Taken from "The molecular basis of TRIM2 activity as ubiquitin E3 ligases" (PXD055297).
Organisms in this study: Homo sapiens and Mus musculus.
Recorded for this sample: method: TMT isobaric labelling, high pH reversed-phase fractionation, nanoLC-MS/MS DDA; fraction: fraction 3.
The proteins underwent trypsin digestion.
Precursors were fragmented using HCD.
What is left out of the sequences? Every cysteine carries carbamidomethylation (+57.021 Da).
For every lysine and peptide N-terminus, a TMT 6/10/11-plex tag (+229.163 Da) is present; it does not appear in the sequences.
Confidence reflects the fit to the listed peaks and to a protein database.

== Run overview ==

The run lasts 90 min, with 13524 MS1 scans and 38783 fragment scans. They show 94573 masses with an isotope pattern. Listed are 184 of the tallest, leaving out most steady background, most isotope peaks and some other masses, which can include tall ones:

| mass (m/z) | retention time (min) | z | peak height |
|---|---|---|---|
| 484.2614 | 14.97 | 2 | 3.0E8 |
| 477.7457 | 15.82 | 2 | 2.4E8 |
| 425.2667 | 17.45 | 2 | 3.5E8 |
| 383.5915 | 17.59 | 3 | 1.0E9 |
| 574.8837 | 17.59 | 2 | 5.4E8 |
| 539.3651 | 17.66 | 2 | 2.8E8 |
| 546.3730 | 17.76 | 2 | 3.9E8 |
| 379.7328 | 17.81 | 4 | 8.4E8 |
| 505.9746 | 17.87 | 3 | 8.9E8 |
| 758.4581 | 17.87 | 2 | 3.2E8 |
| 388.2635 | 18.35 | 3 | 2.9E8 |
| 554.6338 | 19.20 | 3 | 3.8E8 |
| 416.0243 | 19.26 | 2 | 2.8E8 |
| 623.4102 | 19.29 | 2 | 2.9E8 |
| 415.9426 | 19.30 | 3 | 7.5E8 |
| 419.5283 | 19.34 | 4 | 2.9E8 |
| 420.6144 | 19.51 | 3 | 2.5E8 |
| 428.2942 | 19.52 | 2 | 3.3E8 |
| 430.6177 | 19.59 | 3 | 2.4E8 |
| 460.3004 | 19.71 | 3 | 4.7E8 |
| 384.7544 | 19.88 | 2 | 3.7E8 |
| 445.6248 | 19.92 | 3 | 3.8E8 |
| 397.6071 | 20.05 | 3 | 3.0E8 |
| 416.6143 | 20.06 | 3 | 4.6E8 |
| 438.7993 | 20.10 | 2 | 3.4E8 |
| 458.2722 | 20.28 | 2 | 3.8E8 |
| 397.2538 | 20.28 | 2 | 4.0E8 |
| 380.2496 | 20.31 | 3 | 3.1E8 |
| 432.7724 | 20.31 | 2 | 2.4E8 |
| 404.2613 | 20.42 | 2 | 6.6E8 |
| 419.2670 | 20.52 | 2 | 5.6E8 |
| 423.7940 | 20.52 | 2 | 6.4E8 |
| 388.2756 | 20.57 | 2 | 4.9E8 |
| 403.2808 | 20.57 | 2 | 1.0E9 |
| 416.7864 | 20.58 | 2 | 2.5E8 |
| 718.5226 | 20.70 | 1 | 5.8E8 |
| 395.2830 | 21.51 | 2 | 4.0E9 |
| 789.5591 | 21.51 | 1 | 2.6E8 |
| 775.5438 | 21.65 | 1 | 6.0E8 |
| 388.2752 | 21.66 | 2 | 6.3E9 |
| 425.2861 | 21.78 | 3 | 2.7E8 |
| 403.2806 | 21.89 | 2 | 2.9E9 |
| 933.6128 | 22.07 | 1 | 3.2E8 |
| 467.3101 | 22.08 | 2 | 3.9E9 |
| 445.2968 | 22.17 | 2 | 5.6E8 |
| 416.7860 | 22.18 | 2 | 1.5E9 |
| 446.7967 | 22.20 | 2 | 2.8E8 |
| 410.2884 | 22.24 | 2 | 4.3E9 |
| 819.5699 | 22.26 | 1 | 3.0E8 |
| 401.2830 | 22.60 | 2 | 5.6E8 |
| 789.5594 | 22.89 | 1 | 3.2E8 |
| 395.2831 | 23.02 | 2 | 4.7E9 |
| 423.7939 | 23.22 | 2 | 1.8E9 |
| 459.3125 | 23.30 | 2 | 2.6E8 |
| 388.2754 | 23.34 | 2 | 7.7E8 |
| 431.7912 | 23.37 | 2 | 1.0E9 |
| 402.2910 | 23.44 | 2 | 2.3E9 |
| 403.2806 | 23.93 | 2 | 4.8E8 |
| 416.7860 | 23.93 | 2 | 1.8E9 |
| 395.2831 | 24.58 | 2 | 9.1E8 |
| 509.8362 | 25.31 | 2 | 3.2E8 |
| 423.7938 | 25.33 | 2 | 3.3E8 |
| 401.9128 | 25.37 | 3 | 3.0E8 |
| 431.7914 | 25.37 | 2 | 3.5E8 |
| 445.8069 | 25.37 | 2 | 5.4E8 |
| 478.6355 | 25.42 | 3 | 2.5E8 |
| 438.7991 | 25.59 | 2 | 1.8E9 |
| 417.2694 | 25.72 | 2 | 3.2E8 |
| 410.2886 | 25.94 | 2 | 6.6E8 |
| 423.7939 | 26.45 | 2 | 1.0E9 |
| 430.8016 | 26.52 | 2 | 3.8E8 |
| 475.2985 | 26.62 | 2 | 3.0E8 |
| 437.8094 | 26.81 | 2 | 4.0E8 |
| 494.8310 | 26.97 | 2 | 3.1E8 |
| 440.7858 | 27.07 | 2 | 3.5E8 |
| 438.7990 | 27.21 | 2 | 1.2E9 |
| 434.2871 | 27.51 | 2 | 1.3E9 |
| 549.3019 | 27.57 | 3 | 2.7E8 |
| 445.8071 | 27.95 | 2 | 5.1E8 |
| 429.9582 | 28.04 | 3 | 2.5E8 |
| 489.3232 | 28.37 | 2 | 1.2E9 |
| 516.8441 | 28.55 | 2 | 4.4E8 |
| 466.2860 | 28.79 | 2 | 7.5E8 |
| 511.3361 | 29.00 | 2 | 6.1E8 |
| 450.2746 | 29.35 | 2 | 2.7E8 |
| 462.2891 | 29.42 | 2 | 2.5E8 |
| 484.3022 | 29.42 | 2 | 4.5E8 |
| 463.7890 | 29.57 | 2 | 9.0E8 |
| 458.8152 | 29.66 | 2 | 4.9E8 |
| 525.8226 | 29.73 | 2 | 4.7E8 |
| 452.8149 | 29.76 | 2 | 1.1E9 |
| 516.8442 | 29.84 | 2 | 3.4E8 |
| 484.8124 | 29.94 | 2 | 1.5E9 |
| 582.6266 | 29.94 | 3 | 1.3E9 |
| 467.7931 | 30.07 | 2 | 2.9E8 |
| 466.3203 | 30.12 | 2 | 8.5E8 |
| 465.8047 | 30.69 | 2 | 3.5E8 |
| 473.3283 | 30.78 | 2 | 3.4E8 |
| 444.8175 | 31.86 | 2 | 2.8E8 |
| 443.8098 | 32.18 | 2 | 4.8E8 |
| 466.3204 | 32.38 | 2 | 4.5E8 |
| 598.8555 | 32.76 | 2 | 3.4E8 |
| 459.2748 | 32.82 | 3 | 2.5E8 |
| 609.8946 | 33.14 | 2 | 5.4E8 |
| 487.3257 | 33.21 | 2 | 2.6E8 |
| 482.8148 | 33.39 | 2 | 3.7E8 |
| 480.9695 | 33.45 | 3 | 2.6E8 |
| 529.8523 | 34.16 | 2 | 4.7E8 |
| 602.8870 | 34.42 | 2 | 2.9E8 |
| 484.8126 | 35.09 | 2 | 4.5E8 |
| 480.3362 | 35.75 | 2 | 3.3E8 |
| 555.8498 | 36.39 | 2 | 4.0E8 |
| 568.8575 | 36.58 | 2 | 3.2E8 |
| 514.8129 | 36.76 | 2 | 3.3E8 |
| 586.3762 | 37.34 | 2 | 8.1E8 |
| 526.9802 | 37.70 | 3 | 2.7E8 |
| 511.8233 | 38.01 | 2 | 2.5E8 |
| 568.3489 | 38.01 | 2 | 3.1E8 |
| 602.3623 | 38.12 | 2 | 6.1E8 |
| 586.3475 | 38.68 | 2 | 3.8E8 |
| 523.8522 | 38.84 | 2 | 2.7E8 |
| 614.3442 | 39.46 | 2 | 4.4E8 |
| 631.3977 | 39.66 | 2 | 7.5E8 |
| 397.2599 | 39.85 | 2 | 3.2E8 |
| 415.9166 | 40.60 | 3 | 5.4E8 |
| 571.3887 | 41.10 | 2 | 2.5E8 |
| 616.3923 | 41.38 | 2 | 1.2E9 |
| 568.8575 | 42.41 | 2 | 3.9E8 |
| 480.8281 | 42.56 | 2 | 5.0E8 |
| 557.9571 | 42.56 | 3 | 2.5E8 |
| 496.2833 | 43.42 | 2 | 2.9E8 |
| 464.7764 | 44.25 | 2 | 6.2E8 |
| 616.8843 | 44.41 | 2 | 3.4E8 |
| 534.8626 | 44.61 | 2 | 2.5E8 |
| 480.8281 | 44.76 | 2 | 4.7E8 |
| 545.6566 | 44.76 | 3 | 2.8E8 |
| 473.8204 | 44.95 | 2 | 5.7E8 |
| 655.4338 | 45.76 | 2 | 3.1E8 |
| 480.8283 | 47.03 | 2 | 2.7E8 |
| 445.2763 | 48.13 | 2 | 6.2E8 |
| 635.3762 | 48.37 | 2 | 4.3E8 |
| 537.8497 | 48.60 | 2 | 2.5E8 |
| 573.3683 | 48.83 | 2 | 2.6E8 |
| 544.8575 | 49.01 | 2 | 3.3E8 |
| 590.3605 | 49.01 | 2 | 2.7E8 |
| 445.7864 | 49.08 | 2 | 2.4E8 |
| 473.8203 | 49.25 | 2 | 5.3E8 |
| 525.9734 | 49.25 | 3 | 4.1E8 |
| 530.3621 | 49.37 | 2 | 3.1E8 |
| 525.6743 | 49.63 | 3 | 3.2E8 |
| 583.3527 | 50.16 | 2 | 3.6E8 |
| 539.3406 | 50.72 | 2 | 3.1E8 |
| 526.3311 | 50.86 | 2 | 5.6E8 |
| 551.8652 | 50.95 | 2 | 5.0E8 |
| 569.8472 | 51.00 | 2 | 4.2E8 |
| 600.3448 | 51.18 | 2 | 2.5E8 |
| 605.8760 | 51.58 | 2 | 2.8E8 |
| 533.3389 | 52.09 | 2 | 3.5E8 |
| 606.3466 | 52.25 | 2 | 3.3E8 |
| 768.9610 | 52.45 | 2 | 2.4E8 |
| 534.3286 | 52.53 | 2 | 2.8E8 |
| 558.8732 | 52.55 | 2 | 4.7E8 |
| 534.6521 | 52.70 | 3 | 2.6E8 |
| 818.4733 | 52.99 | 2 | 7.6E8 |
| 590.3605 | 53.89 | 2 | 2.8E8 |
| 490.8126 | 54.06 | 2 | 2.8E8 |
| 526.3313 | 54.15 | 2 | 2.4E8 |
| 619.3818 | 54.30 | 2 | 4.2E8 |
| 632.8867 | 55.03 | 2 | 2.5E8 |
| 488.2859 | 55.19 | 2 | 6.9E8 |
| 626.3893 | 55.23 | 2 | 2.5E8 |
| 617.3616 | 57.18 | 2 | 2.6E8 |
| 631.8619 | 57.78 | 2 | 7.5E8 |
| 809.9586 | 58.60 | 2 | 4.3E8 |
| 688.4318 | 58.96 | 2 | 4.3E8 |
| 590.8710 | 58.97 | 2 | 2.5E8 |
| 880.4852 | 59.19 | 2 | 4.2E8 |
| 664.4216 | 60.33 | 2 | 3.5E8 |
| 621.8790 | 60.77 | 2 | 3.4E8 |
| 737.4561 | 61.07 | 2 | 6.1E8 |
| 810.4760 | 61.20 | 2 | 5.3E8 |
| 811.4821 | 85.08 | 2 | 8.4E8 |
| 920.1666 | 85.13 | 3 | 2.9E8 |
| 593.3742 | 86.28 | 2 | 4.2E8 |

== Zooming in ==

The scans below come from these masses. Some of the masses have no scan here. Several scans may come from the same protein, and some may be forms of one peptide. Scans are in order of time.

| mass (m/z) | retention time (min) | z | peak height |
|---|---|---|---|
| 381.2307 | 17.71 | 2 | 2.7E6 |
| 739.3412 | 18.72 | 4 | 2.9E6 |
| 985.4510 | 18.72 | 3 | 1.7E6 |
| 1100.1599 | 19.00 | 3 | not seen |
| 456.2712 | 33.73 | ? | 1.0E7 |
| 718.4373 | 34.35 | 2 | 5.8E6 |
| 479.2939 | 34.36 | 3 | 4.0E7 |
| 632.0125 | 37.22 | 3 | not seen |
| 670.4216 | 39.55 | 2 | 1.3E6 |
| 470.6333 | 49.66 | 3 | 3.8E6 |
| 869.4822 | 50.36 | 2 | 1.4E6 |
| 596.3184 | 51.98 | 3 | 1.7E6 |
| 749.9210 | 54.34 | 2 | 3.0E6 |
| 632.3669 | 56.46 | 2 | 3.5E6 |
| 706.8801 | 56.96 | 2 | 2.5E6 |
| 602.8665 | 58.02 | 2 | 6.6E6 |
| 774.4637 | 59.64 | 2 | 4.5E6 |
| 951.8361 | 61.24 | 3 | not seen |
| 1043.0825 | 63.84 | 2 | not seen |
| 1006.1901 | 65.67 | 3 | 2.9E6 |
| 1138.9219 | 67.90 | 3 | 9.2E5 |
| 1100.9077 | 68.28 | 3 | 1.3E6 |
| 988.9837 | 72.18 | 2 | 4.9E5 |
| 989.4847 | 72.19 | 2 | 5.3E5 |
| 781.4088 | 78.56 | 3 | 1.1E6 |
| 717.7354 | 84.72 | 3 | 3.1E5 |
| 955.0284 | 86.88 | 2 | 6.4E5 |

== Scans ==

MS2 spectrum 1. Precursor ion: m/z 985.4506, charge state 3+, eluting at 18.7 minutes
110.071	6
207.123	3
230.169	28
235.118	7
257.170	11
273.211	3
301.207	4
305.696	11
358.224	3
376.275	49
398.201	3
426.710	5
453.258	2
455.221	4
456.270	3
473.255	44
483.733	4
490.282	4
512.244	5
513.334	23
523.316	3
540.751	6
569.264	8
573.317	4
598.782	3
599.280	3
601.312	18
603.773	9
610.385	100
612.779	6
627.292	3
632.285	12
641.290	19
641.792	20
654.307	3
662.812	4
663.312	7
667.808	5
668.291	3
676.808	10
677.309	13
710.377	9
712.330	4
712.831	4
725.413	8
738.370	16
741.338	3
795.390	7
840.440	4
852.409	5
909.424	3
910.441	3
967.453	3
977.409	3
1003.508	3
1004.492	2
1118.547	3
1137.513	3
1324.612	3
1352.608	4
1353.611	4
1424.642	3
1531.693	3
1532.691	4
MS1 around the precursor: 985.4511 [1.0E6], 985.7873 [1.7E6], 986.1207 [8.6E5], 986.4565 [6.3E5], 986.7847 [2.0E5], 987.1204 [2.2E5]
Match: AGDQHGGGGGGGSGAAGGGGGENYDDPHK
Reliability: confident, 99%
Source protein: Heterogeneous nuclear ribonucleoprotein L (Hnrnpl, Q8R081)
Ions assigned: 610.39 = y3 | 376.28 = y1 | 473.26 = b3 | 230.17 = intact tag | 513.33 = y2 | 641.79 = b14²⁺+i | 641.29 = b14²⁺ | 601.31 = b4 | 738.37 = b5 | 677.31 = b15²⁺+i | 632.29 = b14-H2O²⁺ | 257.17 = y2²⁺ | 305.70 = y3²⁺ | 676.81 = b15²⁺ | 603.77 = b13-H2O²⁺ | 710.38 = a5 | 725.41 = y4 | 569.26 = b12²⁺ | 235.12 = int. PH | 795.39 = b6 | 110.07 = imm. H | 612.78 = b13²⁺ | 540.75 = b11²⁺ | 426.71 = b7²⁺ | 852.41 = b7 | 512.24 = b10²⁺ | 667.81 = b15-H2O²⁺ | 301.21 = b1 | 840.44 = y5 | 573.32 = a4 | 1532.69 = y13+i | 1353.61 = b15+i | 712.83 = b16²⁺+i | 1352.61 = b15 | 455.22 = b8²⁺ | 712.33 = b16²⁺ | 483.73 = b9²⁺ | 398.20 = b6²⁺ | 668.29 = b15-NH3²⁺ | 273.21 = a1 | 1324.61 = a15 | 1137.51 = b12 | 207.12 = int. PH-CO | 1531.69 = y13 | 358.22 = b2 | 1003.51 = y6

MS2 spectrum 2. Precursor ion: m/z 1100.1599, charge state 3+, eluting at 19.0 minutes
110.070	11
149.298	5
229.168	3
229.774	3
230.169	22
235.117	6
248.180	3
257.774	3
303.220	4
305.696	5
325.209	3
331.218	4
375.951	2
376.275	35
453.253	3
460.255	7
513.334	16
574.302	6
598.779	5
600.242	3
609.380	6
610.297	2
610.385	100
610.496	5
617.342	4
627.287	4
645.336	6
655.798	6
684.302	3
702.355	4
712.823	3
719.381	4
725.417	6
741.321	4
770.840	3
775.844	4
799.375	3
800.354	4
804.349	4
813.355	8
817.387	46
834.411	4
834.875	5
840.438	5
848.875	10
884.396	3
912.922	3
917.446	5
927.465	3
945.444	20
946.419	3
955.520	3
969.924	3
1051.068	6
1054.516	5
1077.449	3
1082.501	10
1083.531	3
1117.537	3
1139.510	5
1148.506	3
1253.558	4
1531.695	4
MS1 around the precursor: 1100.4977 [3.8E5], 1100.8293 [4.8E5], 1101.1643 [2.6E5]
Relative to scan 1, the neutral mass is about 344.13 Da heavier. Shared peaks include scan 1's y1, y2, y3, y3²⁺, y4, y5 and y13. Moved by the same mass: that scan's b1 to 645.34 (b4 here), b2 to 702.36 (b5 here), b3 to 817.39 (b6 here), b4 to 945.44 (b7 here), b5 to 1082.50 (b8 here).
Match: TENAGDQHGGGGGGGSGAAGGGGGENYDDPHK
Reliability: confident, 99%
Source protein: Heterogeneous nuclear ribonucleoprotein L (Hnrnpl, Q8R081)
Ions assigned: 610.39 = y3 | 817.39 = b6 | 376.28 = y1 | 230.17 = intact tag | 945.44 = b7 | 513.33 = y2 | 110.07 = imm. H | 1082.50 = b8 | 848.88 = b18²⁺ | 813.36 = b17²⁺ | 460.26 = b2 | 574.30 = b3 | 655.80 = b12²⁺ | 235.12 = int. PH | 725.42 = y4 | 645.34 = b4 | 1139.51 = b9 | 917.45 = a7 | 840.44 = y5 | 305.70 = y3²⁺ | 598.78 = b10²⁺ | 331.22 = b1 | 775.84 = b16-H2O²⁺ | 741.32 = b15²⁺ | 1253.56 = b11 | 702.36 = b5 | 1531.70 = y13 | 617.34 = a4 | 303.22 = a1 | 804.35 = b17-H2O²⁺ | 627.29 = b11²⁺ | 800.35 = b6-NH3 | 684.30 = b13²⁺ | 1117.54 = y7 | 799.38 = b6-H2O | 884.40 = b19²⁺ | 969.92 = b22²⁺ | 1148.51 = b26²⁺ | 712.82 = b14²⁺

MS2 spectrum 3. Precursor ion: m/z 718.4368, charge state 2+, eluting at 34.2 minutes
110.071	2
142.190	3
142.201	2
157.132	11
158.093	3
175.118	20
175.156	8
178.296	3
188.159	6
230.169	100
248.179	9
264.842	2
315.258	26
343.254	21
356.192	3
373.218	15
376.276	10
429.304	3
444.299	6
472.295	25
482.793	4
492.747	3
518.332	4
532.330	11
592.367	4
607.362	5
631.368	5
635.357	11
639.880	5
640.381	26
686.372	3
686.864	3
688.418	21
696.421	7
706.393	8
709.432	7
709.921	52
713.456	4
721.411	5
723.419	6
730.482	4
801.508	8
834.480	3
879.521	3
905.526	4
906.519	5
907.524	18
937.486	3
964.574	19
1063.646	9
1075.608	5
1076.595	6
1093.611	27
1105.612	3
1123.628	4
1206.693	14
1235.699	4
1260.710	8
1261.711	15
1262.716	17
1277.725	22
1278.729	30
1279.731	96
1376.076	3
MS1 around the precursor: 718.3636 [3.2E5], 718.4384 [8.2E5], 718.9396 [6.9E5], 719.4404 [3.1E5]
Match: IEYAKPTR
Reliability: confident, 99%
Source protein: Heterogeneous nuclear ribonucleoprotein L (Hnrnpl, Q8R081)
Ions assigned: 230.17 = intact tag | 709.92 = precursor-NH3²⁺ | 1093.61 = y7 | 315.26 = a1 | 472.30 = b2 | 343.25 = b1 | 175.12 = y1 | 964.57 = y6 | 373.22 = y3 | 635.36 = b3 | 532.33 = b5²⁺ | 1063.65 = b5 | 706.39 = b4 | 801.51 = y5 | 709.43 = precursor-H2O²⁺ | 1076.60 = y7-NH3 | 444.30 = a2 | 607.36 = a3 | 1075.61 = y7-H2O | 713.46 = y4-NH3 | 482.79 = y6²⁺ | 592.37 = int. YAK | 730.48 = y4 | 356.19 = y3-NH3 | 158.09 = y1-NH3

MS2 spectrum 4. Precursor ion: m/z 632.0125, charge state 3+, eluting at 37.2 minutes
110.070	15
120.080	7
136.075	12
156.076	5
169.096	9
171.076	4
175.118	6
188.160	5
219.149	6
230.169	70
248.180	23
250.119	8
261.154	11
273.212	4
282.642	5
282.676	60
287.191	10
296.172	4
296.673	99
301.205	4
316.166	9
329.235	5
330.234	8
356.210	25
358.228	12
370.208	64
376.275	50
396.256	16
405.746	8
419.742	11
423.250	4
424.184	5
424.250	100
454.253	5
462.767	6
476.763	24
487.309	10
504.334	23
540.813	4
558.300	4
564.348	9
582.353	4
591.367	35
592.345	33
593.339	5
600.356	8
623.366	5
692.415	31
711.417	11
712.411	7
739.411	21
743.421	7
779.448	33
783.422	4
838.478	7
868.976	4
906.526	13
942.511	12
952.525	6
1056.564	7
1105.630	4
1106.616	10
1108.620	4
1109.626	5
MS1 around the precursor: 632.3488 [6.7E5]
Match: GHPAFVNYSTSQK
Reliability: confident, 99%
Source protein: Heterogeneous nuclear ribonucleoprotein L (Hnrnpl, Q8R081)
Ions assigned: 424.25 = b2 | 296.67 = b4²⁺ | 230.17 = intact tag | 370.21 = b5²⁺ | 376.28 = y1 | 591.37 = y3 | 779.45 = y5 | 592.35 = b4 | 692.42 = y4 | 476.76 = b7²⁺ | 504.33 = y2 | 739.41 = b5 | 396.26 = a2 | 110.07 = imm. H | 942.51 = y6 | 136.08 = imm. Y | 261.15 = b3²⁺ | 711.42 = a5 | 419.74 = b6²⁺ | 487.31 = y2-NH3 | 287.19 = b1 | 316.17 = int. PAF | 564.35 = a4 | 169.10 = int. PA | 1056.56 = y7 | 838.48 = b6 | 120.08 = imm. F | 952.53 = b7 | 558.30 = b8²⁺

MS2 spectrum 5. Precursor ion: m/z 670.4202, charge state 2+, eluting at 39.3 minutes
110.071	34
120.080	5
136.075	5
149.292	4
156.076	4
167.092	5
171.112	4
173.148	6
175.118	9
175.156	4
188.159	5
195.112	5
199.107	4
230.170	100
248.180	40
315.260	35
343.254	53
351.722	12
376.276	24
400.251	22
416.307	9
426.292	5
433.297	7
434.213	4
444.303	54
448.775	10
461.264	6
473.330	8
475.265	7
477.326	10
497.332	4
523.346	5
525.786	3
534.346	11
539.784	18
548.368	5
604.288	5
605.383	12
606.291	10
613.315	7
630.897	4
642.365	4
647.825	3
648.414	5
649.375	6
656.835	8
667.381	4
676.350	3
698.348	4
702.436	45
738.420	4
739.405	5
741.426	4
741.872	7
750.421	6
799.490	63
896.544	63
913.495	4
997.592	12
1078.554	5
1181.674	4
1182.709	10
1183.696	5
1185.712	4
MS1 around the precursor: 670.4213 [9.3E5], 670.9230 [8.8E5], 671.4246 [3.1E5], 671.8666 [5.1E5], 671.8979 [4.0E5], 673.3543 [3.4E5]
Match: ITPPPGATK
Reliability: confident, 99%
Source protein: Methenyltetrahydrofolate synthase domain-containing protein (MTHFSD, Q2M296, Homo sapiens)
Ions assigned: 230.17 = intact tag | 896.54 = y7 | 799.49 = y6 | 444.30 = b2 | 343.25 = b1 | 702.44 = y5 | 315.26 = a1 | 376.28 = y1 | 400.25 = y6²⁺ | 997.59 = y8 | 605.38 = y4 | 351.72 = y5²⁺ | 477.33 = y2 | 448.78 = y7²⁺ | 416.31 = a2 | 195.11 = int. PP | 426.29 = b2-H2O | 548.37 = y3 | 523.35 = b3-H2O | 171.11 = int. TP-CO | 199.11 = int. TP

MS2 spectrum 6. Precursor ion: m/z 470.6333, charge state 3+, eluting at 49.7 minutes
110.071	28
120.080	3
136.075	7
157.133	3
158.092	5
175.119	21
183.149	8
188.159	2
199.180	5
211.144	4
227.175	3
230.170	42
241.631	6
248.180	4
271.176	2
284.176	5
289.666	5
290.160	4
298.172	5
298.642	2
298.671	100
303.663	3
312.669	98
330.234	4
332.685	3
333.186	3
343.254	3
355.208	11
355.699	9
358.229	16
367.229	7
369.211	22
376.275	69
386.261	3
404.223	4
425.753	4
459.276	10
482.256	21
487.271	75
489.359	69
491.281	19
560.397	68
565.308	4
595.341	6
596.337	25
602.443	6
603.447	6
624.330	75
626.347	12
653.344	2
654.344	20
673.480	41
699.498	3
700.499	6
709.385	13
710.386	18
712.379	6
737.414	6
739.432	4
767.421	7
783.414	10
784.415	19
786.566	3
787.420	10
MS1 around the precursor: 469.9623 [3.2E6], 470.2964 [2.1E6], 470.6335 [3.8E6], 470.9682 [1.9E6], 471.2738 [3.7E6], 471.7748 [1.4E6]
Match: QEHLLALK
Reliability: confident, 99%
Source protein: Trafficking protein particle complex subunit 13 (Trappc13, Q3TIR1)
Ions assigned: 312.67 = b3²⁺ | 624.33 = b3 | 487.27 = b2 | 376.28 = y1 | 489.36 = y2 | 560.40 = y3 | 230.17 = intact tag | 673.48 = y4 | 110.07 = imm. H | 596.34 = a3 | 369.21 = b4²⁺ | 358.23 = b1 | 459.28 = a2 | 737.41 = b4 | 199.18 = int. LL-CO | 425.75 = b5²⁺ | 330.23 = a1 | 227.18 = int. LL | 786.57 = y5 | 303.66 = b3-H2O²⁺
Likely co-fragmented peptide: HDLNPLIK, charge 3, m/z 469.96; its peaks: 482.26 = b2 | 595.34 = b3 | 602.44 = y3 | 699.50 = y4 | 709.39 = b4

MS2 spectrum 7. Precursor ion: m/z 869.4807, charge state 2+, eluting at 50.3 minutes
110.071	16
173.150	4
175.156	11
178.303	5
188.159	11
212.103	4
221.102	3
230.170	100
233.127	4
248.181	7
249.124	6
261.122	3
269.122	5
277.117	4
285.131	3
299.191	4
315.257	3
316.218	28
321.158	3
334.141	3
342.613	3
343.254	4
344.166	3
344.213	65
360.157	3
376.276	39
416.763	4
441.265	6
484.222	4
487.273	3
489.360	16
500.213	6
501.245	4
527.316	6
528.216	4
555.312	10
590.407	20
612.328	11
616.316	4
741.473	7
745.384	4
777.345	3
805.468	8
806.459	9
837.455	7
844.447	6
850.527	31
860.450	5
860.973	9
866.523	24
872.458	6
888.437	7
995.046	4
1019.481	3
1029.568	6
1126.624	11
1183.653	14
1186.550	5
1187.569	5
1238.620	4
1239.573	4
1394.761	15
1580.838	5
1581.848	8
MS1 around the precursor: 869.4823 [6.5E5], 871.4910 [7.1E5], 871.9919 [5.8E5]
Match: NPNGPYP[Oxidation]YTLK
Reliability: tentative, 50%
Also possible: NPNGP[Oxidation]YPYTLK (doubtful, 20%)
Localization is not certain.
Source protein: Heterogeneous nuclear ribonucleoprotein L (Hnrnpl, Q8R081), if the peptide is right
Ions assigned, taking the likeliest candidate: 230.17 = intact tag | 344.21 = b1 | 376.28 = y1 | 316.22 = a1 | 866.52 = y5 | 590.41 = y3 | 489.36 = y2 | 1394.76 = y10 | 1183.65 = y8 | 612.33 = b4 | 1126.62 = y7 | 555.31 = b3 | 860.97 = precursor-NH3²⁺ | 249.12 = int. YP[Oxidation]-CO | 441.27 = b2 | 872.46 = b6 | 844.45 = a6 | 1029.57 = y6 | 527.32 = a3 | 269.12 = int. PNG | 233.13 = int. PY-CO | 277.12 = int. YP[Oxidation] | 212.10 = int. PN | 261.12 = int. PY

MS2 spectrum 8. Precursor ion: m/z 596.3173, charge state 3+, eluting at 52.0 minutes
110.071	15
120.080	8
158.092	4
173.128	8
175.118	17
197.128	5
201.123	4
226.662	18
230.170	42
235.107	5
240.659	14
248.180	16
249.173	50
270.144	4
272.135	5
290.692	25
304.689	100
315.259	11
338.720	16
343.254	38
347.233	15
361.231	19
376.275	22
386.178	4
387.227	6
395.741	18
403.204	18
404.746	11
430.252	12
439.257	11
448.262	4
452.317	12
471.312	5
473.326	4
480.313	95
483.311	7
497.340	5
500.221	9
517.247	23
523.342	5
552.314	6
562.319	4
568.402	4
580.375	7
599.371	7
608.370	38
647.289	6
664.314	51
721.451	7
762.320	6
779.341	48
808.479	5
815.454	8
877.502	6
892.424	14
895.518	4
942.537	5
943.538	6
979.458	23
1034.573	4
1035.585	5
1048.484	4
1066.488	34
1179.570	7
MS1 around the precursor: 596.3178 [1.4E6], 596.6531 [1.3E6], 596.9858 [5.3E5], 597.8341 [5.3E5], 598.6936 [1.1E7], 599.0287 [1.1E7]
Match: LHQLSSIDFNGGNR
Reliability: confident, 99%
Source protein: Low-density lipoprotein receptor-related protein 8 (Lrp8, Q924X6)
Ions assigned: 304.69 = b3²⁺ | 480.31 = b2 | 664.31 = y6 | 779.34 = y7 | 230.17 = intact tag | 343.25 = b1 | 608.37 = b3 | 1066.49 = y10 | 979.46 = y9 | 517.25 = y5 | 361.23 = b4²⁺ | 403.20 = y4 | 395.74 = b5-H2O²⁺ | 175.12 = y1 | 110.07 = imm. H | 240.66 = b2²⁺ | 892.42 = y8 | 452.32 = a2 | 315.26 = a1 | 439.26 = b6-H2O²⁺ | 404.75 = b5²⁺ | 500.22 = y5-NH3 | 120.08 = imm. F | 173.13 = int. LS-CO | 721.45 = b4 | 580.38 = a3 | 1179.57 = y11 | 877.50 = b6-H2O | 762.32 = y7-NH3 | 647.29 = y6-NH3 | 272.14 = y2-NH3 | 808.48 = b5 | 448.26 = b6²⁺ | 386.18 = y4-NH3 | 562.32 = b8²⁺ | 1048.48 = y10-H2O | 201.12 = int. LS | 895.52 = b6 | 158.09 = y1-NH3

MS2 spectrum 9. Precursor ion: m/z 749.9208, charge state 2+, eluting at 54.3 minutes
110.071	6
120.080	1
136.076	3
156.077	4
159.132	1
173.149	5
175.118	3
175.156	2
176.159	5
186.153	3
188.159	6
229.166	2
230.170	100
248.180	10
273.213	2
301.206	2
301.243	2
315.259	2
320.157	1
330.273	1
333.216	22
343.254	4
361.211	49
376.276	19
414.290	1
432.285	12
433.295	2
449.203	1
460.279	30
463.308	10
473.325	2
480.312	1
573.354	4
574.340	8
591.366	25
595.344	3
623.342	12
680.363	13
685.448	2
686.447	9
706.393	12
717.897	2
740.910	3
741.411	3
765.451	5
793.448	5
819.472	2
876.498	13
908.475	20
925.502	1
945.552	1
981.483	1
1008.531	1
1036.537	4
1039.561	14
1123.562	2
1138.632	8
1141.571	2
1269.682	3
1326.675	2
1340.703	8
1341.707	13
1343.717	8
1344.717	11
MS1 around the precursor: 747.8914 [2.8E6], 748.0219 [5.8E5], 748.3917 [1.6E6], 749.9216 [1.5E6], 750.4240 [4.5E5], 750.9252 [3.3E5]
Match: MVYGLDQSK
Reliability: confident, 99%
Source protein: Heterogeneous nuclear ribonucleoprotein L (Hnrnpl, Q8R081)
Ions assigned: 230.17 = intact tag | 361.21 = b1 | 460.28 = b2 | 591.37 = y3 | 333.22 = a1 | 908.48 = b6 | 376.28 = y1 | 1039.56 = y7 | 876.50 = y6 | 680.36 = b4 | 432.29 = a2 | 623.34 = b3 | 706.39 = y4 | 463.31 = y2 | 574.34 = y3-NH3 | 1138.63 = y8 | 793.45 = b5 | 765.45 = a5 | 573.35 = y3-H2O | 1036.54 = b7 | 595.34 = a3 | 136.08 = imm. Y | 741.41 = precursor-NH3²⁺ | 740.91 = precursor-H2O²⁺ | 819.47 = y5 | 1123.56 = b8 | 1008.53 = a7 | 449.20 = int. YGLD

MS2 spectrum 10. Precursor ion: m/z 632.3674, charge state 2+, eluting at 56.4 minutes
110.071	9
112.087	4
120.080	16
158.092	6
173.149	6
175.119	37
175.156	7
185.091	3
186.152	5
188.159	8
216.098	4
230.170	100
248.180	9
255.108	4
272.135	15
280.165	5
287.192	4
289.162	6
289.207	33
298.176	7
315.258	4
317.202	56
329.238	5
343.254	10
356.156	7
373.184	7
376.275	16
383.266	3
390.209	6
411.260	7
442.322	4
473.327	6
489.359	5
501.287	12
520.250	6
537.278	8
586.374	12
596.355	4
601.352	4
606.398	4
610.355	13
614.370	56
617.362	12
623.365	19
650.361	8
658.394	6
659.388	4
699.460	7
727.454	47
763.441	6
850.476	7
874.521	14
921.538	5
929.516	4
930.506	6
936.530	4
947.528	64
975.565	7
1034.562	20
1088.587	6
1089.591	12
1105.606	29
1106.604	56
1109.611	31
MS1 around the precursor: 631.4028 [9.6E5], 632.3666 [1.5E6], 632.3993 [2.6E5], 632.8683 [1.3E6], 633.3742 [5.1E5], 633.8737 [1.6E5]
Match: SPSLIFTNR
Reliability: confident, 99%
Source protein: Low-density lipoprotein receptor-related protein 8 (Lrp8, Q924X6)
Ions assigned: 230.17 = intact tag | 947.53 = y8 | 614.37 = b4 | 317.20 = b1 | 727.45 = b5 | 175.12 = y1 | 289.21 = a1 | 623.37 = precursor-H2O²⁺ | 120.08 = imm. F | 272.14 = y2-NH3 | 874.52 = b6 | 586.37 = a4 | 501.29 = b3 | 537.28 = y4 | 650.36 = y5 | 850.48 = y7 | 298.18 = int. PSL | 699.46 = a5 | 373.18 = y3-NH3 | 975.57 = b7 | 411.26 = int. PSLI | 520.25 = y4-NH3 | 930.51 = y8-NH3 | 289.16 = y2 | 763.44 = y6 | 390.21 = y3 | 158.09 = y1-NH3 | 280.17 = int. PSL-H2O | 596.36 = b4-H2O | 929.52 = y8-H2O | 112.09 = imm. R-NH3 | 216.10 = int. TN | 185.09 = int. PS

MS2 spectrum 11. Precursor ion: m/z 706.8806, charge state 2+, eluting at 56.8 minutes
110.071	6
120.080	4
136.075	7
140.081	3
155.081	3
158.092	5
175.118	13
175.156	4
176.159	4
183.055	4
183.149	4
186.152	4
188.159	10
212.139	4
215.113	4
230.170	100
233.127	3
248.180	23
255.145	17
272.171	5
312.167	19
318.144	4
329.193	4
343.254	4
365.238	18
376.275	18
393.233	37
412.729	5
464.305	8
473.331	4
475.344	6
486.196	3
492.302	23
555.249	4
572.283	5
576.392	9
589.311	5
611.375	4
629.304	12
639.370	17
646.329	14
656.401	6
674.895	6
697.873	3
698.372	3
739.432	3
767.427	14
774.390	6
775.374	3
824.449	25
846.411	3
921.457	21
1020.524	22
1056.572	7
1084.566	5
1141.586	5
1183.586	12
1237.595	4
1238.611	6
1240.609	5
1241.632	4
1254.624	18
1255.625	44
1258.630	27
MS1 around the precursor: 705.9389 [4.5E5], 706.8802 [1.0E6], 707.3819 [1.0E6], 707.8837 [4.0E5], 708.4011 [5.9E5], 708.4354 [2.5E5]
Match: YVFQGPYGPR
Reliability: confident, 99%
Source protein: Huntingtin-associated protein 1 (Hap1, O35668)
Ions assigned: 230.17 = intact tag | 393.23 = b1 | 824.45 = b5 | 492.30 = b2 | 1020.52 = y9 | 921.46 = y8 | 312.17 = y3-NH3 | 365.24 = a1 | 639.37 = b3 | 255.15 = y2-NH3 | 646.33 = y6 | 767.43 = b4 | 175.12 = y1 | 629.30 = y6-NH3 | 464.31 = a2 | 1056.57 = a7 | 136.08 = imm. Y | 774.39 = y7 | 272.17 = y2 | 572.28 = y5-NH3 | 1141.59 = b8 | 158.09 = y1-NH3 | 1084.57 = b7 | 589.31 = y5 | 120.08 = imm. F | 329.19 = y3 | 611.38 = a3 | 318.14 = int. GPY | 739.43 = a4 | 155.08 = int. GP | 698.37 = precursor-NH3²⁺ | 697.87 = precursor-H2O²⁺

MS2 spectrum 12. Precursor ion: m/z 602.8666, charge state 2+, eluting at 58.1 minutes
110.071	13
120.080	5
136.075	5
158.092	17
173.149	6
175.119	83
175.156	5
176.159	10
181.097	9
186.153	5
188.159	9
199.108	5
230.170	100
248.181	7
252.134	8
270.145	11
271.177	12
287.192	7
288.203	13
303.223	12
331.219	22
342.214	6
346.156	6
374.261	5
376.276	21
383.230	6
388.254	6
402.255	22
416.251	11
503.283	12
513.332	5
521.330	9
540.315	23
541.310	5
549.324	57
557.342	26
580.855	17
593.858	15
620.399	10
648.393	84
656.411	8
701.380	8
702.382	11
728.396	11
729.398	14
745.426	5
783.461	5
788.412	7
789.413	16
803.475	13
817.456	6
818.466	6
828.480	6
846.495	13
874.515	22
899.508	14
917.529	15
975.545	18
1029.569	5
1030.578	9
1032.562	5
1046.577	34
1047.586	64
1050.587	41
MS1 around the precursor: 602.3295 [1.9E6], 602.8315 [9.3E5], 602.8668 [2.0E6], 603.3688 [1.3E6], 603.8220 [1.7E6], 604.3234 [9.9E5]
Match: TAFVPTALR
Reliability: confident, 99%
Source protein: Long-chain fatty acid transport protein 3 (Slc27a3, O88561)
Ions assigned: 230.17 = intact tag | 648.39 = b4 | 175.12 = y1 | 549.32 = b3 | 557.34 = y5 | 540.32 = y5-NH3 | 402.26 = b2 | 874.52 = y8 | 331.22 = b1 | 158.09 = y1-NH3 | 917.53 = b7 | 593.86 = precursor-H2O²⁺ | 803.48 = y7 | 846.50 = b6 | 288.20 = y2 | 303.22 = a1 | 271.18 = y2-NH3 | 270.15 = int. PTA | 620.40 = a4 | 181.10 = int. PT-H2O | 521.33 = a3 | 656.41 = y6 | 252.13 = int. PTA-H2O | 342.21 = y3-NH3 | 828.48 = b6-H2O | 383.23 = int. PTAL | 120.08 = imm. F | 199.11 = int. PT | 374.26 = a2

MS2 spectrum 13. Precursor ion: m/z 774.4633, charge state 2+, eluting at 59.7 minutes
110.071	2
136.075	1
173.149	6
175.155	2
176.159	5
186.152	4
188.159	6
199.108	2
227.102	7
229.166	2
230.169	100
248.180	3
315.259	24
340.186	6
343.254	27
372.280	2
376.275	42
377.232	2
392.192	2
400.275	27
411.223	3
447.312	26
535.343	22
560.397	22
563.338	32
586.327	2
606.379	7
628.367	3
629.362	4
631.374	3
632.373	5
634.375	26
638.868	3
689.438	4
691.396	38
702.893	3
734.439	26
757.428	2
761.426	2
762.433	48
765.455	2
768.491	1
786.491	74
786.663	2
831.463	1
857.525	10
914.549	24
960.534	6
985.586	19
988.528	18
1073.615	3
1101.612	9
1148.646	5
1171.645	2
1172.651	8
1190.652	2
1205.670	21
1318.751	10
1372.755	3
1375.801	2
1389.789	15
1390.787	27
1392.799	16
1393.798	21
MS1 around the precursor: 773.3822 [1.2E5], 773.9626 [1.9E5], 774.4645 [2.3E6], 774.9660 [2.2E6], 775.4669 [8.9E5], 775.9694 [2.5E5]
Match: LGYAGAPELAK
Reliability: confident, 99%
Source protein: Long-chain fatty acid transport protein 3 (Slc27a3, O88561)
Ions assigned: 230.17 = intact tag | 786.49 = y5 | 762.43 = b6 | 376.28 = y1 | 691.40 = b5 | 563.34 = b3 | 343.25 = b1 | 400.28 = b2 | 447.31 = y2 | 734.44 = a6 | 634.38 = b4 | 914.55 = y7 | 315.26 = a1 | 560.40 = y3 | 535.34 = a3 | 1205.67 = y10 | 985.59 = y8 | 988.53 = b8 | 857.53 = y6 | 1101.61 = b9 | 1172.65 = b10 | 227.10 = int. PE | 606.38 = a4 | 340.19 = int. PEL | 960.53 = a8 | 1148.65 = y9 | 689.44 = y4 | 411.22 = int. APEL | 1073.62 = a9 | 372.28 = a2 | 765.46 = precursor-H2O²⁺ | 199.11 = int. PE-CO | 136.08 = imm. Y

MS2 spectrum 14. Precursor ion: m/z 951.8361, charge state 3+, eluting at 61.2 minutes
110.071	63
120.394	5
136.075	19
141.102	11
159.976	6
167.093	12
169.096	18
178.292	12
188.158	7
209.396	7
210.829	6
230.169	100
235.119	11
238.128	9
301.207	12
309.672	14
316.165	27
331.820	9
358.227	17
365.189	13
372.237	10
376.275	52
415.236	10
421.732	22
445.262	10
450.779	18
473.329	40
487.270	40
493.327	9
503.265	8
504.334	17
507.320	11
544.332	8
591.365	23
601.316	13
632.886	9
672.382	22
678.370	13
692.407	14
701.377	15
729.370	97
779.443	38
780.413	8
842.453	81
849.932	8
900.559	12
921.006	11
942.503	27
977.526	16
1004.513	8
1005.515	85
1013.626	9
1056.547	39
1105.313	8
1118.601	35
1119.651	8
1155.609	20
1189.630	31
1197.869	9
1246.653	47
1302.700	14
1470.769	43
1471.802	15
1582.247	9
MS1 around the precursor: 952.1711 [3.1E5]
Compared with scan 4, the neutral mass is about 959.47 Da heavier. Recurring here: scan 4's y1, y2, y3, y4, y5, y6 and y7. Shifted by that mass, divided by the ion's charge: scan 4's b1 to 1246.65 (b10 here), b5²⁺ to 849.93 (b14²⁺ here).
Match: AADNQIYIAGHPAFVNYSTSQK
Reliability: confident, 99%
Source protein: Heterogeneous nuclear ribonucleoprotein L (Hnrnpl, Q8R081)
Ions assigned: 230.17 = intact tag | 729.37 = b5 | 1005.52 = b7 | 842.45 = b6 | 110.07 = imm. H | 376.28 = y1 | 1246.65 = b10 | 1470.77 = y11 | 487.27 = b3 | 1056.55 = y7 | 779.44 = y5 | 1118.60 = b8 | 1189.63 = b9 | 316.17 = int. PAF | 942.50 = y6 | 591.37 = y3 | 1155.61 = y8 | 136.08 = imm. Y | 169.10 = int. PA | 504.33 = y2 | 977.53 = a7 | 701.38 = a5 | 692.41 = y4 | 1302.70 = y9 | 601.32 = b4 | 301.21 = b1 | 235.12 = int. HP | 141.10 = int. PA-CO | 849.93 = b14²⁺

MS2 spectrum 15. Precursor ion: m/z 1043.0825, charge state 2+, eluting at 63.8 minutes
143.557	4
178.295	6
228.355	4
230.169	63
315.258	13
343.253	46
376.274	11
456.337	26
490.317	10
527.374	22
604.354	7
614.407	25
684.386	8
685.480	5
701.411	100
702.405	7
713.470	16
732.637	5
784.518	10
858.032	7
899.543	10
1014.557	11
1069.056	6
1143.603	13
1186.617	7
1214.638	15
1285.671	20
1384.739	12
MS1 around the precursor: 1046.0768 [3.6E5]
Match: LIASVADDEAAVPNNK
Reliability: confident, 99%
Source protein: L-lactate dehydrogenase B chain (Ldhb, P16125)
Ions assigned: 701.41 = y4 | 230.17 = intact tag | 343.25 = b1 | 456.34 = b2 | 614.41 = b4 | 527.37 = b3 | 1285.67 = b11 | 713.47 = b5 | 1214.64 = b10 | 1143.60 = b9 | 315.26 = a1 | 1384.74 = b12 | 1014.56 = b8 | 376.27 = y1 | 490.32 = y2 | 784.52 = b6 | 899.54 = b7 | 684.39 = y4-NH3 | 1186.62 = y9 | 604.35 = y3 | 685.48 = a5

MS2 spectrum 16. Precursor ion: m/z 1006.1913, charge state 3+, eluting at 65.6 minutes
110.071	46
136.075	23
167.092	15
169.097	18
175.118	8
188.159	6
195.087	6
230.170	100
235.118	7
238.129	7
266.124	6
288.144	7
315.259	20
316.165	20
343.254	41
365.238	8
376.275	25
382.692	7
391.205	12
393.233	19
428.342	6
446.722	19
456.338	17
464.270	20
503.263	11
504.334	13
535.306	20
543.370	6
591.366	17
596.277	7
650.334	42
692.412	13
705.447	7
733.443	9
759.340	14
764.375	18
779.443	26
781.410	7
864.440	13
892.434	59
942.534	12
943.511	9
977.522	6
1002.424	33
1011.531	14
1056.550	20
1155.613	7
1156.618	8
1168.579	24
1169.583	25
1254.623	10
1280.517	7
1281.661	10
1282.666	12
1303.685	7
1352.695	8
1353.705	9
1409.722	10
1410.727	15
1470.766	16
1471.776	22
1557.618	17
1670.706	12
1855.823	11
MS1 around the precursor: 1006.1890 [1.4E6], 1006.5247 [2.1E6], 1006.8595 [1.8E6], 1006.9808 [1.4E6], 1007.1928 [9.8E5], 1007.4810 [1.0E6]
Against scan 14, the neutral mass is about 163.07 Da heavier. The peaks in common include scan 14's y1, y2, y3, y4, y5, y7, y8 and y11. Moved by the same mass: that scan's b1 to 464.27 (b2 here), b3 to 650.33 (b4 here), b4 to 764.38 (b5 here), b5 to 892.43 (b6 here), b7 to 1168.58 (b8 here).
Match: YAADNQIYIAGHPAFVNYSTSQK
Reliability: confident, 99%
Source protein: Heterogeneous nuclear ribonucleoprotein L (Hnrnpl, Q8R081)
Ions assigned: 230.17 = intact tag | 892.43 = b6 | 110.07 = imm. H | 650.33 = b4 | 779.44 = y5 | 376.28 = y1 | 1169.58 = b8+i | 1168.58 = b8 | 136.08 = imm. Y | 1471.78 = y11+i | 1056.55 = y7 | 535.31 = b3 | 316.17 = int. PAF | 464.27 = b2 | 393.23 = b1 | 169.10 = int. PA | 764.38 = b5 | 591.37 = y3 | 1470.77 = y11 | 167.09 = int. GH-CO | 1410.73 = b11+i | 504.33 = y2 | 692.41 = y4 | 864.44 = a6 | 1282.67 = b9+i | 1409.72 = b11 | 1281.66 = b9 | 1353.71 = b10+i | 365.24 = a1 | 1156.62 = y8+i | 1352.70 = b10 | 235.12 = int. HP | 1155.61 = y8 | 195.09 = int. GH | 266.12 = int. AGH

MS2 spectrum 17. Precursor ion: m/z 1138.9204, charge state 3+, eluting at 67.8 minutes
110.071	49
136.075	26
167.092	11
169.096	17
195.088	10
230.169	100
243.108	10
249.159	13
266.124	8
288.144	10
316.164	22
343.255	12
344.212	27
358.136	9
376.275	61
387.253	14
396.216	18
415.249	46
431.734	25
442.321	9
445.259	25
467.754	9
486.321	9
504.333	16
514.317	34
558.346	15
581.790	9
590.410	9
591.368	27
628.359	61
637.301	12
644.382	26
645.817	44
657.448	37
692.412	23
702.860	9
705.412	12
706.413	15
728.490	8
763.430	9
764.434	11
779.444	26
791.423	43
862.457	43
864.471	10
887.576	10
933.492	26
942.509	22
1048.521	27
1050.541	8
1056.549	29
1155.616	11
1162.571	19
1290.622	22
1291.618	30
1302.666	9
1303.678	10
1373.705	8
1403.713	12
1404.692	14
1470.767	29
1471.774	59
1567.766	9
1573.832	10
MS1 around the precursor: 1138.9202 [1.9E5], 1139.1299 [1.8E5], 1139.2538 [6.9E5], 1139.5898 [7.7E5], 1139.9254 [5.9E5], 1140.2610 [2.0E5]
Relative to scan 16, this peptide measures about 398.19 Da heavier. Shared peaks include scan 16's y1, y2, y3, y4, y5, y7, y8 and y11. Shifted by that mass: scan 16's b1 to 791.42 (b5 here), b2 to 862.46 (b6 here), b3 to 933.49 (b7 here), b4 to 1048.52 (b8 here), b5 to 1162.57 (b9 here).
Match: NAVNYAADNQIYIAGHPAFVNYSTSQK
Reliability: confident, 99%
Source protein: Heterogeneous nuclear ribonucleoprotein L (Hnrnpl, Q8R081)
Ions assigned: 230.17 = intact tag | 376.28 = y1 | 628.36 = b4 | 110.07 = imm. H | 415.25 = b2 | 791.42 = b5 | 862.46 = b6 | 514.32 = b3 | 1291.62 = b10+i | 1470.77 = y11 | 1056.55 = y7 | 344.21 = b1 | 1048.52 = b8 | 591.37 = y3 | 136.08 = imm. Y | 779.44 = y5 | 933.49 = b7 | 692.41 = y4 | 316.16 = int. PAF | 942.51 = y6 | 1290.62 = b10 | 1162.57 = b9 | 169.10 = int. PA | 504.33 = y2 | 387.25 = a2 | 1403.71 = b11 | 167.09 = int. GH-CO | 1155.62 = y8 | 243.11 = int. NQ | 195.09 = int. GH | 358.14 = int. DNQ | 486.32 = a3 | 763.43 = a5 | 266.12 = int. AGH

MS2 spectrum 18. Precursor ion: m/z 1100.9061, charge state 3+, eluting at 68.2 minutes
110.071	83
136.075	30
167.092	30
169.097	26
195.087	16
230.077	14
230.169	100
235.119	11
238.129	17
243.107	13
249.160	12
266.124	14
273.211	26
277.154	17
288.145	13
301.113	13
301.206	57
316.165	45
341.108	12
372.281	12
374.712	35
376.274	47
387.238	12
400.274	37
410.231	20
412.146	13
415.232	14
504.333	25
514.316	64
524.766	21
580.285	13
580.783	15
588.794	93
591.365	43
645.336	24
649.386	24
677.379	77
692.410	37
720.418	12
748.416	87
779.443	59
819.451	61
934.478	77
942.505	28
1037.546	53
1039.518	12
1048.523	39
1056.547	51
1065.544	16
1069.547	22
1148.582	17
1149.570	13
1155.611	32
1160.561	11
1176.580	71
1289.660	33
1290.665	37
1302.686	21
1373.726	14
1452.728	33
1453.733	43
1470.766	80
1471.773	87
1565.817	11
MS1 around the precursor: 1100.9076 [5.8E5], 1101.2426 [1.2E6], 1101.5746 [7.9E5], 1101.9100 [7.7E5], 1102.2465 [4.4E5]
Compared with scan 17, the neutral mass is about 114.04 Da lighter. The peaks in common include that scan's y2, y3, y4, y5, y6, y7, y8 and y11. Shifted by that mass: that scan's b2 to 301.21 (b1 here), b3 to 400.27 (b2 here), b4 to 514.32 (b3 here), b5 to 677.38 (b4 here), b6 to 748.42 (b5 here).
Match: AVNYAADNQIYIAGHPAFVNYSTSQK
Reliability: confident, 99%
Source protein: Heterogeneous nuclear ribonucleoprotein L (Hnrnpl, Q8R081)
Ions assigned: 230.17 = intact tag | 748.42 = b5 | 1471.77 = y11+i | 110.07 = imm. H | 1470.77 = y11 | 934.48 = b7 | 677.38 = b4 | 1176.58 = b9 | 514.32 = b3 | 819.45 = b6 | 779.44 = y5 | 301.21 = b1 | 1056.55 = y7 | 376.27 = y1 | 316.17 = int. PAF | 1453.73 = b11+i | 591.37 = y3 | 1048.52 = b8 | 400.27 = b2 | 1290.67 = b10+i | 692.41 = y4 | 1289.66 = b10 | 1452.73 = b11 | 1155.61 = y8 | 136.08 = imm. Y | 167.09 = int. GH-CO | 942.51 = y6 | 169.10 = int. PA | 273.21 = a1 | 504.33 = y2 | 649.39 = a4 | 1302.69 = y9 | 277.15 = int. IY | 1148.58 = a9 | 195.09 = int. GH | 230.08 = int. DN | 1373.73 = y10 | 266.12 = int. AGH | 415.23 = int. PAFV | 301.11 = int. ADN | 243.11 = int. NQ | 249.16 = int. IY-CO | 1039.52 = y7-NH3 | 372.28 = a2 | 720.42 = a5 | 235.12 = int. HP | 1565.82 = b12

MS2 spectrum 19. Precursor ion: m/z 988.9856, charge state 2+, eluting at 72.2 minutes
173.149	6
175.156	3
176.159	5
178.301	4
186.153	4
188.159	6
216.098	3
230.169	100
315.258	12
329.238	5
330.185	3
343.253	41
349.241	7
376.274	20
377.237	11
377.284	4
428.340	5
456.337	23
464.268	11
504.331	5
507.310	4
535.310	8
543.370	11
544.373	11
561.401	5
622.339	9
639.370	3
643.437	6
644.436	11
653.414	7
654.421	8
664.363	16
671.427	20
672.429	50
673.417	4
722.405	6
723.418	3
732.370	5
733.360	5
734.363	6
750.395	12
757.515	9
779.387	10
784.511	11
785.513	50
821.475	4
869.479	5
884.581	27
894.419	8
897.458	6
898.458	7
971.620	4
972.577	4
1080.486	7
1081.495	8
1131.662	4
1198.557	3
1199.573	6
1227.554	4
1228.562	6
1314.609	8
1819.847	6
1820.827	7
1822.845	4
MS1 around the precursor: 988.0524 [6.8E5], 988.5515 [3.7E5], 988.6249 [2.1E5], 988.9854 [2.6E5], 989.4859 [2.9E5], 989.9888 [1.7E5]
Match: FSASQFWDDCQK
Reliability: confident, 99%
Source protein: Long-chain fatty acid transport protein 3 (Slc27a3, O88561)
Ions assigned: 230.17 = intact tag | 376.27 = y1 | 664.36 = y3 | 750.40 = b5 | 464.27 = b2 | 377.24 = b1 | 779.39 = y4 | 622.34 = b4 | 535.31 = b3 | 1081.50 = y6+i | 894.42 = y5 | 349.24 = a1 | 1080.49 = y6 | 722.41 = a5 | 897.46 = b6 | 733.36 = b5-NH3 | 504.33 = y2 | 1227.55 = y7 | 507.31 = a3 | 1198.56 = b8

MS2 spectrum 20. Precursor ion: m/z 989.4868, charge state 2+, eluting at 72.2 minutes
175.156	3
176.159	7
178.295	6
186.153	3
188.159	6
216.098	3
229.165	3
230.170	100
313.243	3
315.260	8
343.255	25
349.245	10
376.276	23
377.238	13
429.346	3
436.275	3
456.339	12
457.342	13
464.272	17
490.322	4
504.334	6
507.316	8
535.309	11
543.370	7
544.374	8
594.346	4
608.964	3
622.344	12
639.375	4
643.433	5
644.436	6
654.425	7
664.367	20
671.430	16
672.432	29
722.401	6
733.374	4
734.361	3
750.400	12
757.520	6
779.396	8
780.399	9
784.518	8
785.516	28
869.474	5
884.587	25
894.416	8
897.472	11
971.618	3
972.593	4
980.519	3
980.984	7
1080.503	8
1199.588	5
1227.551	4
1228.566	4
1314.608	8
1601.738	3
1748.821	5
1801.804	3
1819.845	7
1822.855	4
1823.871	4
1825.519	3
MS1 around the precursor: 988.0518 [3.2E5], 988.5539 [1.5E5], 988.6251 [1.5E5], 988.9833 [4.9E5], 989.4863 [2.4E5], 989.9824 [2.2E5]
Match: FSASQFWDDCQK with an M+1 precursor
Reliability: confident, 99%
Source protein: Long-chain fatty acid transport protein 3 (Slc27a3, O88561)
Ions assigned: 230.17 = intact tag | 376.28 = y1 | 664.37 = y3 | 464.27 = b2 | 377.24 = b1 | 622.34 = b4 | 750.40 = b5 | 535.31 = b3 | 897.47 = b6 | 349.25 = a1 | 780.40 = y4+i | 894.42 = y5 | 779.40 = y4 | 1080.50 = y6 | 507.32 = a3 | 722.40 = a5 | 504.33 = y2 | 869.47 = a6 | 594.35 = a4 | 733.37 = b5-NH3 | 1227.55 = y7 | 436.28 = a2

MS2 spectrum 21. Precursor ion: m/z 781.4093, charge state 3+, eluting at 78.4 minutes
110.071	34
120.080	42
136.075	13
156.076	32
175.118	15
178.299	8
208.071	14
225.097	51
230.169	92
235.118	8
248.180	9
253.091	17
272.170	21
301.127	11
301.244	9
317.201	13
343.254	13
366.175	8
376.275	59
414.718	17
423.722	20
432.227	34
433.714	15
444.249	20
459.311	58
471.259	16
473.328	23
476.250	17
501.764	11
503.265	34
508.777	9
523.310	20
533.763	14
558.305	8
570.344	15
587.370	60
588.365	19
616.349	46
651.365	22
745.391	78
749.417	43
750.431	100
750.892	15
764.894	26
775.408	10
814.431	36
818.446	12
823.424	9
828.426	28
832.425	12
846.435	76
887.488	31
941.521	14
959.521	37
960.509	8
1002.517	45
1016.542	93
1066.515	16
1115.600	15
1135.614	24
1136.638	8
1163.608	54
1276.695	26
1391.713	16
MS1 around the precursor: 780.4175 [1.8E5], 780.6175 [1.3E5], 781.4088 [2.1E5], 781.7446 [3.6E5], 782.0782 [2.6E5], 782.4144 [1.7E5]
Match: SDALETLGFLN[Deamidated]HYQM[Oxidation]K
Reliability: confident, 99%
Source protein: Heterogeneous nuclear ribonucleoprotein L (Hnrnpl, Q8R081)
Ions assigned: 750.43 = y4-CH4SO | 1016.54 = b8 | 230.17 = intact tag | 745.39 = b5 | 846.44 = b6 | 587.37 = y3-CH4SO | 376.28 = y1 | 459.31 = y2-CH4SO | 1163.61 = b9 | 225.10 = int. N[Deamidated]H-CO | 616.35 = b4 | 1002.52 = y6-CH4SO | 120.08 = imm. F | 959.52 = b7 | 814.43 = y4 | 432.23 = b2 | 110.07 = imm. H | 503.27 = b3 | 887.49 = y5-CH4SO | 828.43 = b6-H2O | 764.89 = b12²⁺ | 1276.70 = b10 | 1135.61 = a9 | 651.37 = y3 | 444.25 = y5-CH4SO²⁺ | 523.31 = y2 | 476.25 = y5²⁺ | 253.09 = int. N[Deamidated]H | 1066.52 = y6 | 1391.71 = b11 | 1115.60 = y7-CH4SO | 533.76 = y6²⁺ | 136.08 = imm. Y | 317.20 = b1 | 818.45 = a6 | 501.76 = y6-CH4SO²⁺ | 301.13 = int. HY | 775.41 = precursor-H2O³⁺ | 366.18 = int. LN[Deamidated]H

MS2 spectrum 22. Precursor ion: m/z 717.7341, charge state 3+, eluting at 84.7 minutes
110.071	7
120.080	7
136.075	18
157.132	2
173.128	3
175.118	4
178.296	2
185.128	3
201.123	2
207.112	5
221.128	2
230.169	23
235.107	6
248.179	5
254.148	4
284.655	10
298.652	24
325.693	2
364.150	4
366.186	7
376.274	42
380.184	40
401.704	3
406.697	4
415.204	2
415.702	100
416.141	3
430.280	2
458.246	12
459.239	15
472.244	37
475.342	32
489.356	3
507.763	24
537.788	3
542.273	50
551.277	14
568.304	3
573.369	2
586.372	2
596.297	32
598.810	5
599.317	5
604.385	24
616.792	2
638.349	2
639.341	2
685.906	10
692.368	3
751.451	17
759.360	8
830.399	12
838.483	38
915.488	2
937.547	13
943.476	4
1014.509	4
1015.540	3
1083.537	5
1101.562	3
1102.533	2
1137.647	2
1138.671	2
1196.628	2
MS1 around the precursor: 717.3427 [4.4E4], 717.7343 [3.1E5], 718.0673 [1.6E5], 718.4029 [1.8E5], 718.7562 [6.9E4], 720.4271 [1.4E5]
Match: NDHYALASLVSFEVK
Reliability: confident, 99%
Source protein: Integrin alpha-8 (Itga8, A2ARA8)
Ions assigned: 415.70 = b5²⁺ | 542.27 = b8-H2O²⁺ | 376.27 = y1 | 380.18 = b4²⁺ | 838.48 = y5 | 472.24 = b6²⁺ | 596.30 = b3 | 475.34 = y2 | 298.65 = b3²⁺ | 604.39 = y3 | 507.76 = b7²⁺ | 230.17 = intact tag | 136.08 = imm. Y | 751.45 = y4 | 459.24 = b2 | 551.28 = b8²⁺ | 937.55 = y6 | 830.40 = b5 | 759.36 = b4 | 120.08 = imm. F | 110.07 = imm. H | 235.11 = int. YA | 599.32 = b9-H2O²⁺+i | 598.81 = b9-H2O²⁺ | 207.11 = int. YA-CO | 1083.54 = b8-H2O | 943.48 = b6 | 364.15 = int. SFE | 1014.51 = b7 | 406.70 = b5-H2O²⁺ | 173.13 = int. SL-CO | 568.30 = a3 | 185.13 = int. AL | 201.12 = int. SL | 586.37 = y3-H2O | 1196.63 = b9-H2O | 157.13 = int. AL-CO | 915.49 = a6

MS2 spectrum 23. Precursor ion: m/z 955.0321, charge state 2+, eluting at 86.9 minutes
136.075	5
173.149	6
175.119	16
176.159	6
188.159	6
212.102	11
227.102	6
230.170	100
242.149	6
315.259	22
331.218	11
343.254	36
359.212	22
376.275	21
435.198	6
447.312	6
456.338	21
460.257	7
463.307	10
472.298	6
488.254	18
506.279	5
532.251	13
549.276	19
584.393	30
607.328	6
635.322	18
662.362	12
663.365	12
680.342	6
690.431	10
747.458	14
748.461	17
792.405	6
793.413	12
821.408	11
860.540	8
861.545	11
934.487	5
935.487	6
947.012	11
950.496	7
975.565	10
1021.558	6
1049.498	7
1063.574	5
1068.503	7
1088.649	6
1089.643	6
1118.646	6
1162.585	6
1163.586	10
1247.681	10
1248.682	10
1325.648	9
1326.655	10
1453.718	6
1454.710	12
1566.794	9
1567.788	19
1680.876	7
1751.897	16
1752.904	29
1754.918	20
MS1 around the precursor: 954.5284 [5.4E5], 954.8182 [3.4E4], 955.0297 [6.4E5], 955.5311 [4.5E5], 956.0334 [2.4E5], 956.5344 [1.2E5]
Match: EEFWLGLDNLSK
Reliability: confident, 99%
Source protein: Tenascin (Tnc, Q80YX1)
Ions assigned: 230.17 = intact tag | 359.21 = b1 | 376.28 = y1 | 635.32 = b3 | 488.25 = b2 | 821.41 = b4 | 331.22 = a1 | 975.57 = y7 | 690.43 = y4 | 463.31 = y2 | 460.26 = a2 | 607.33 = a3 | 935.49 = b5+i | 1089.64 = y8+i | 1088.65 = y8 | 934.49 = b5

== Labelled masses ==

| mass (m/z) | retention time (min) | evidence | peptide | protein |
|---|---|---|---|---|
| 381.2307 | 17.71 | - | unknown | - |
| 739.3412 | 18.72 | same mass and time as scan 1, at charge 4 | AGDQHGGGGGGGSGAAGGGGGENYDDPHK | Hnrnpl |
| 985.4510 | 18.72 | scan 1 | AGDQHGGGGGGGSGAAGGGGGENYDDPHK | Hnrnpl |
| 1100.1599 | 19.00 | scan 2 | TENAGDQHGGGGGGGSGAAGGGGGENYDDPHK | Hnrnpl |
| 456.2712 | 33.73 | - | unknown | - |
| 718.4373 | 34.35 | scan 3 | IEYAKPTR | Hnrnpl |
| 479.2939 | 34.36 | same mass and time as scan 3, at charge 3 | IEYAKPTR | Hnrnpl |
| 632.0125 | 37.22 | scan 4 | GHPAFVNYSTSQK | Hnrnpl |
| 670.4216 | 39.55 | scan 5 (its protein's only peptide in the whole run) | ITPPPGATK | MTHFSD (rests on one peptide) |
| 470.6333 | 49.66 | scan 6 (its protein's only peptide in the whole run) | QEHLLALK | Trappc13 (rests on one peptide) |
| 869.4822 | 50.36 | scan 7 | NPNGPYP[Oxidation]YTLK (only a guess) | Hnrnpl, if the peptide is right |
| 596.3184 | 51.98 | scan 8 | LHQLSSIDFNGGNR | Lrp8 |
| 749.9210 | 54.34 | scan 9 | MVYGLDQSK | Hnrnpl |
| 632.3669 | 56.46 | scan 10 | SPSLIFTNR | Lrp8 |
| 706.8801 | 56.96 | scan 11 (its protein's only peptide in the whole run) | YVFQGPYGPR | Hap1 (rests on one peptide) |
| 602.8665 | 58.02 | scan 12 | TAFVPTALR | Slc27a3 |
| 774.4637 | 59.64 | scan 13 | LGYAGAPELAK | Slc27a3 |
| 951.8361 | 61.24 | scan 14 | AADNQIYIAGHPAFVNYSTSQK | Hnrnpl |
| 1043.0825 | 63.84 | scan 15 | LIASVADDEAAVPNNK | Ldhb |
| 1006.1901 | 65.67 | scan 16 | YAADNQIYIAGHPAFVNYSTSQK | Hnrnpl |
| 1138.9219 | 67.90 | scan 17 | NAVNYAADNQIYIAGHPAFVNYSTSQK | Hnrnpl |
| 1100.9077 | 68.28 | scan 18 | AVNYAADNQIYIAGHPAFVNYSTSQK | Hnrnpl |
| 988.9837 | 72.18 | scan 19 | FSASQFWDDCQK | Slc27a3 |
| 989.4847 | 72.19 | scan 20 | FSASQFWDDCQK with an M+1 precursor | Slc27a3 |
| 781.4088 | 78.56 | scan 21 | SDALETLGFLN[Deamidated]HYQM[Oxidation]K | Hnrnpl |
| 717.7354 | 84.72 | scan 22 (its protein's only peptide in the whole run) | NDHYALASLVSFEVK | Itga8 (rests on one peptide) |
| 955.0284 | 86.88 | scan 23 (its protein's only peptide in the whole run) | EEFWLGLDNLSK | Tnc (rests on one peptide) |

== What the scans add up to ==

- Scans 1, 2, 3, 4, 9, 14, 16, 17, 18 and 21: 10 peptides of Heterogeneous nuclear ribonucleoprotein L (Hnrnpl, Q8R081). These scans cover residues 63-94, 149-175, 262-269, 382-390 and 550-565 of its 586 residues. Scan 7 may belong here too.
- Scans 8 and 10: 2 peptides of Low-density lipoprotein receptor-related protein 8 (Lrp8, Q924X6). These scans cover residues 454-462 and 638-651 of its 996 residues.
- Scans 12, 13, 19 and 20: 3 peptides of Long-chain fatty acid transport protein 3 (Slc27a3, O88561). These scans cover residues 178-186, 339-350 and 483-493 of its 667 residues.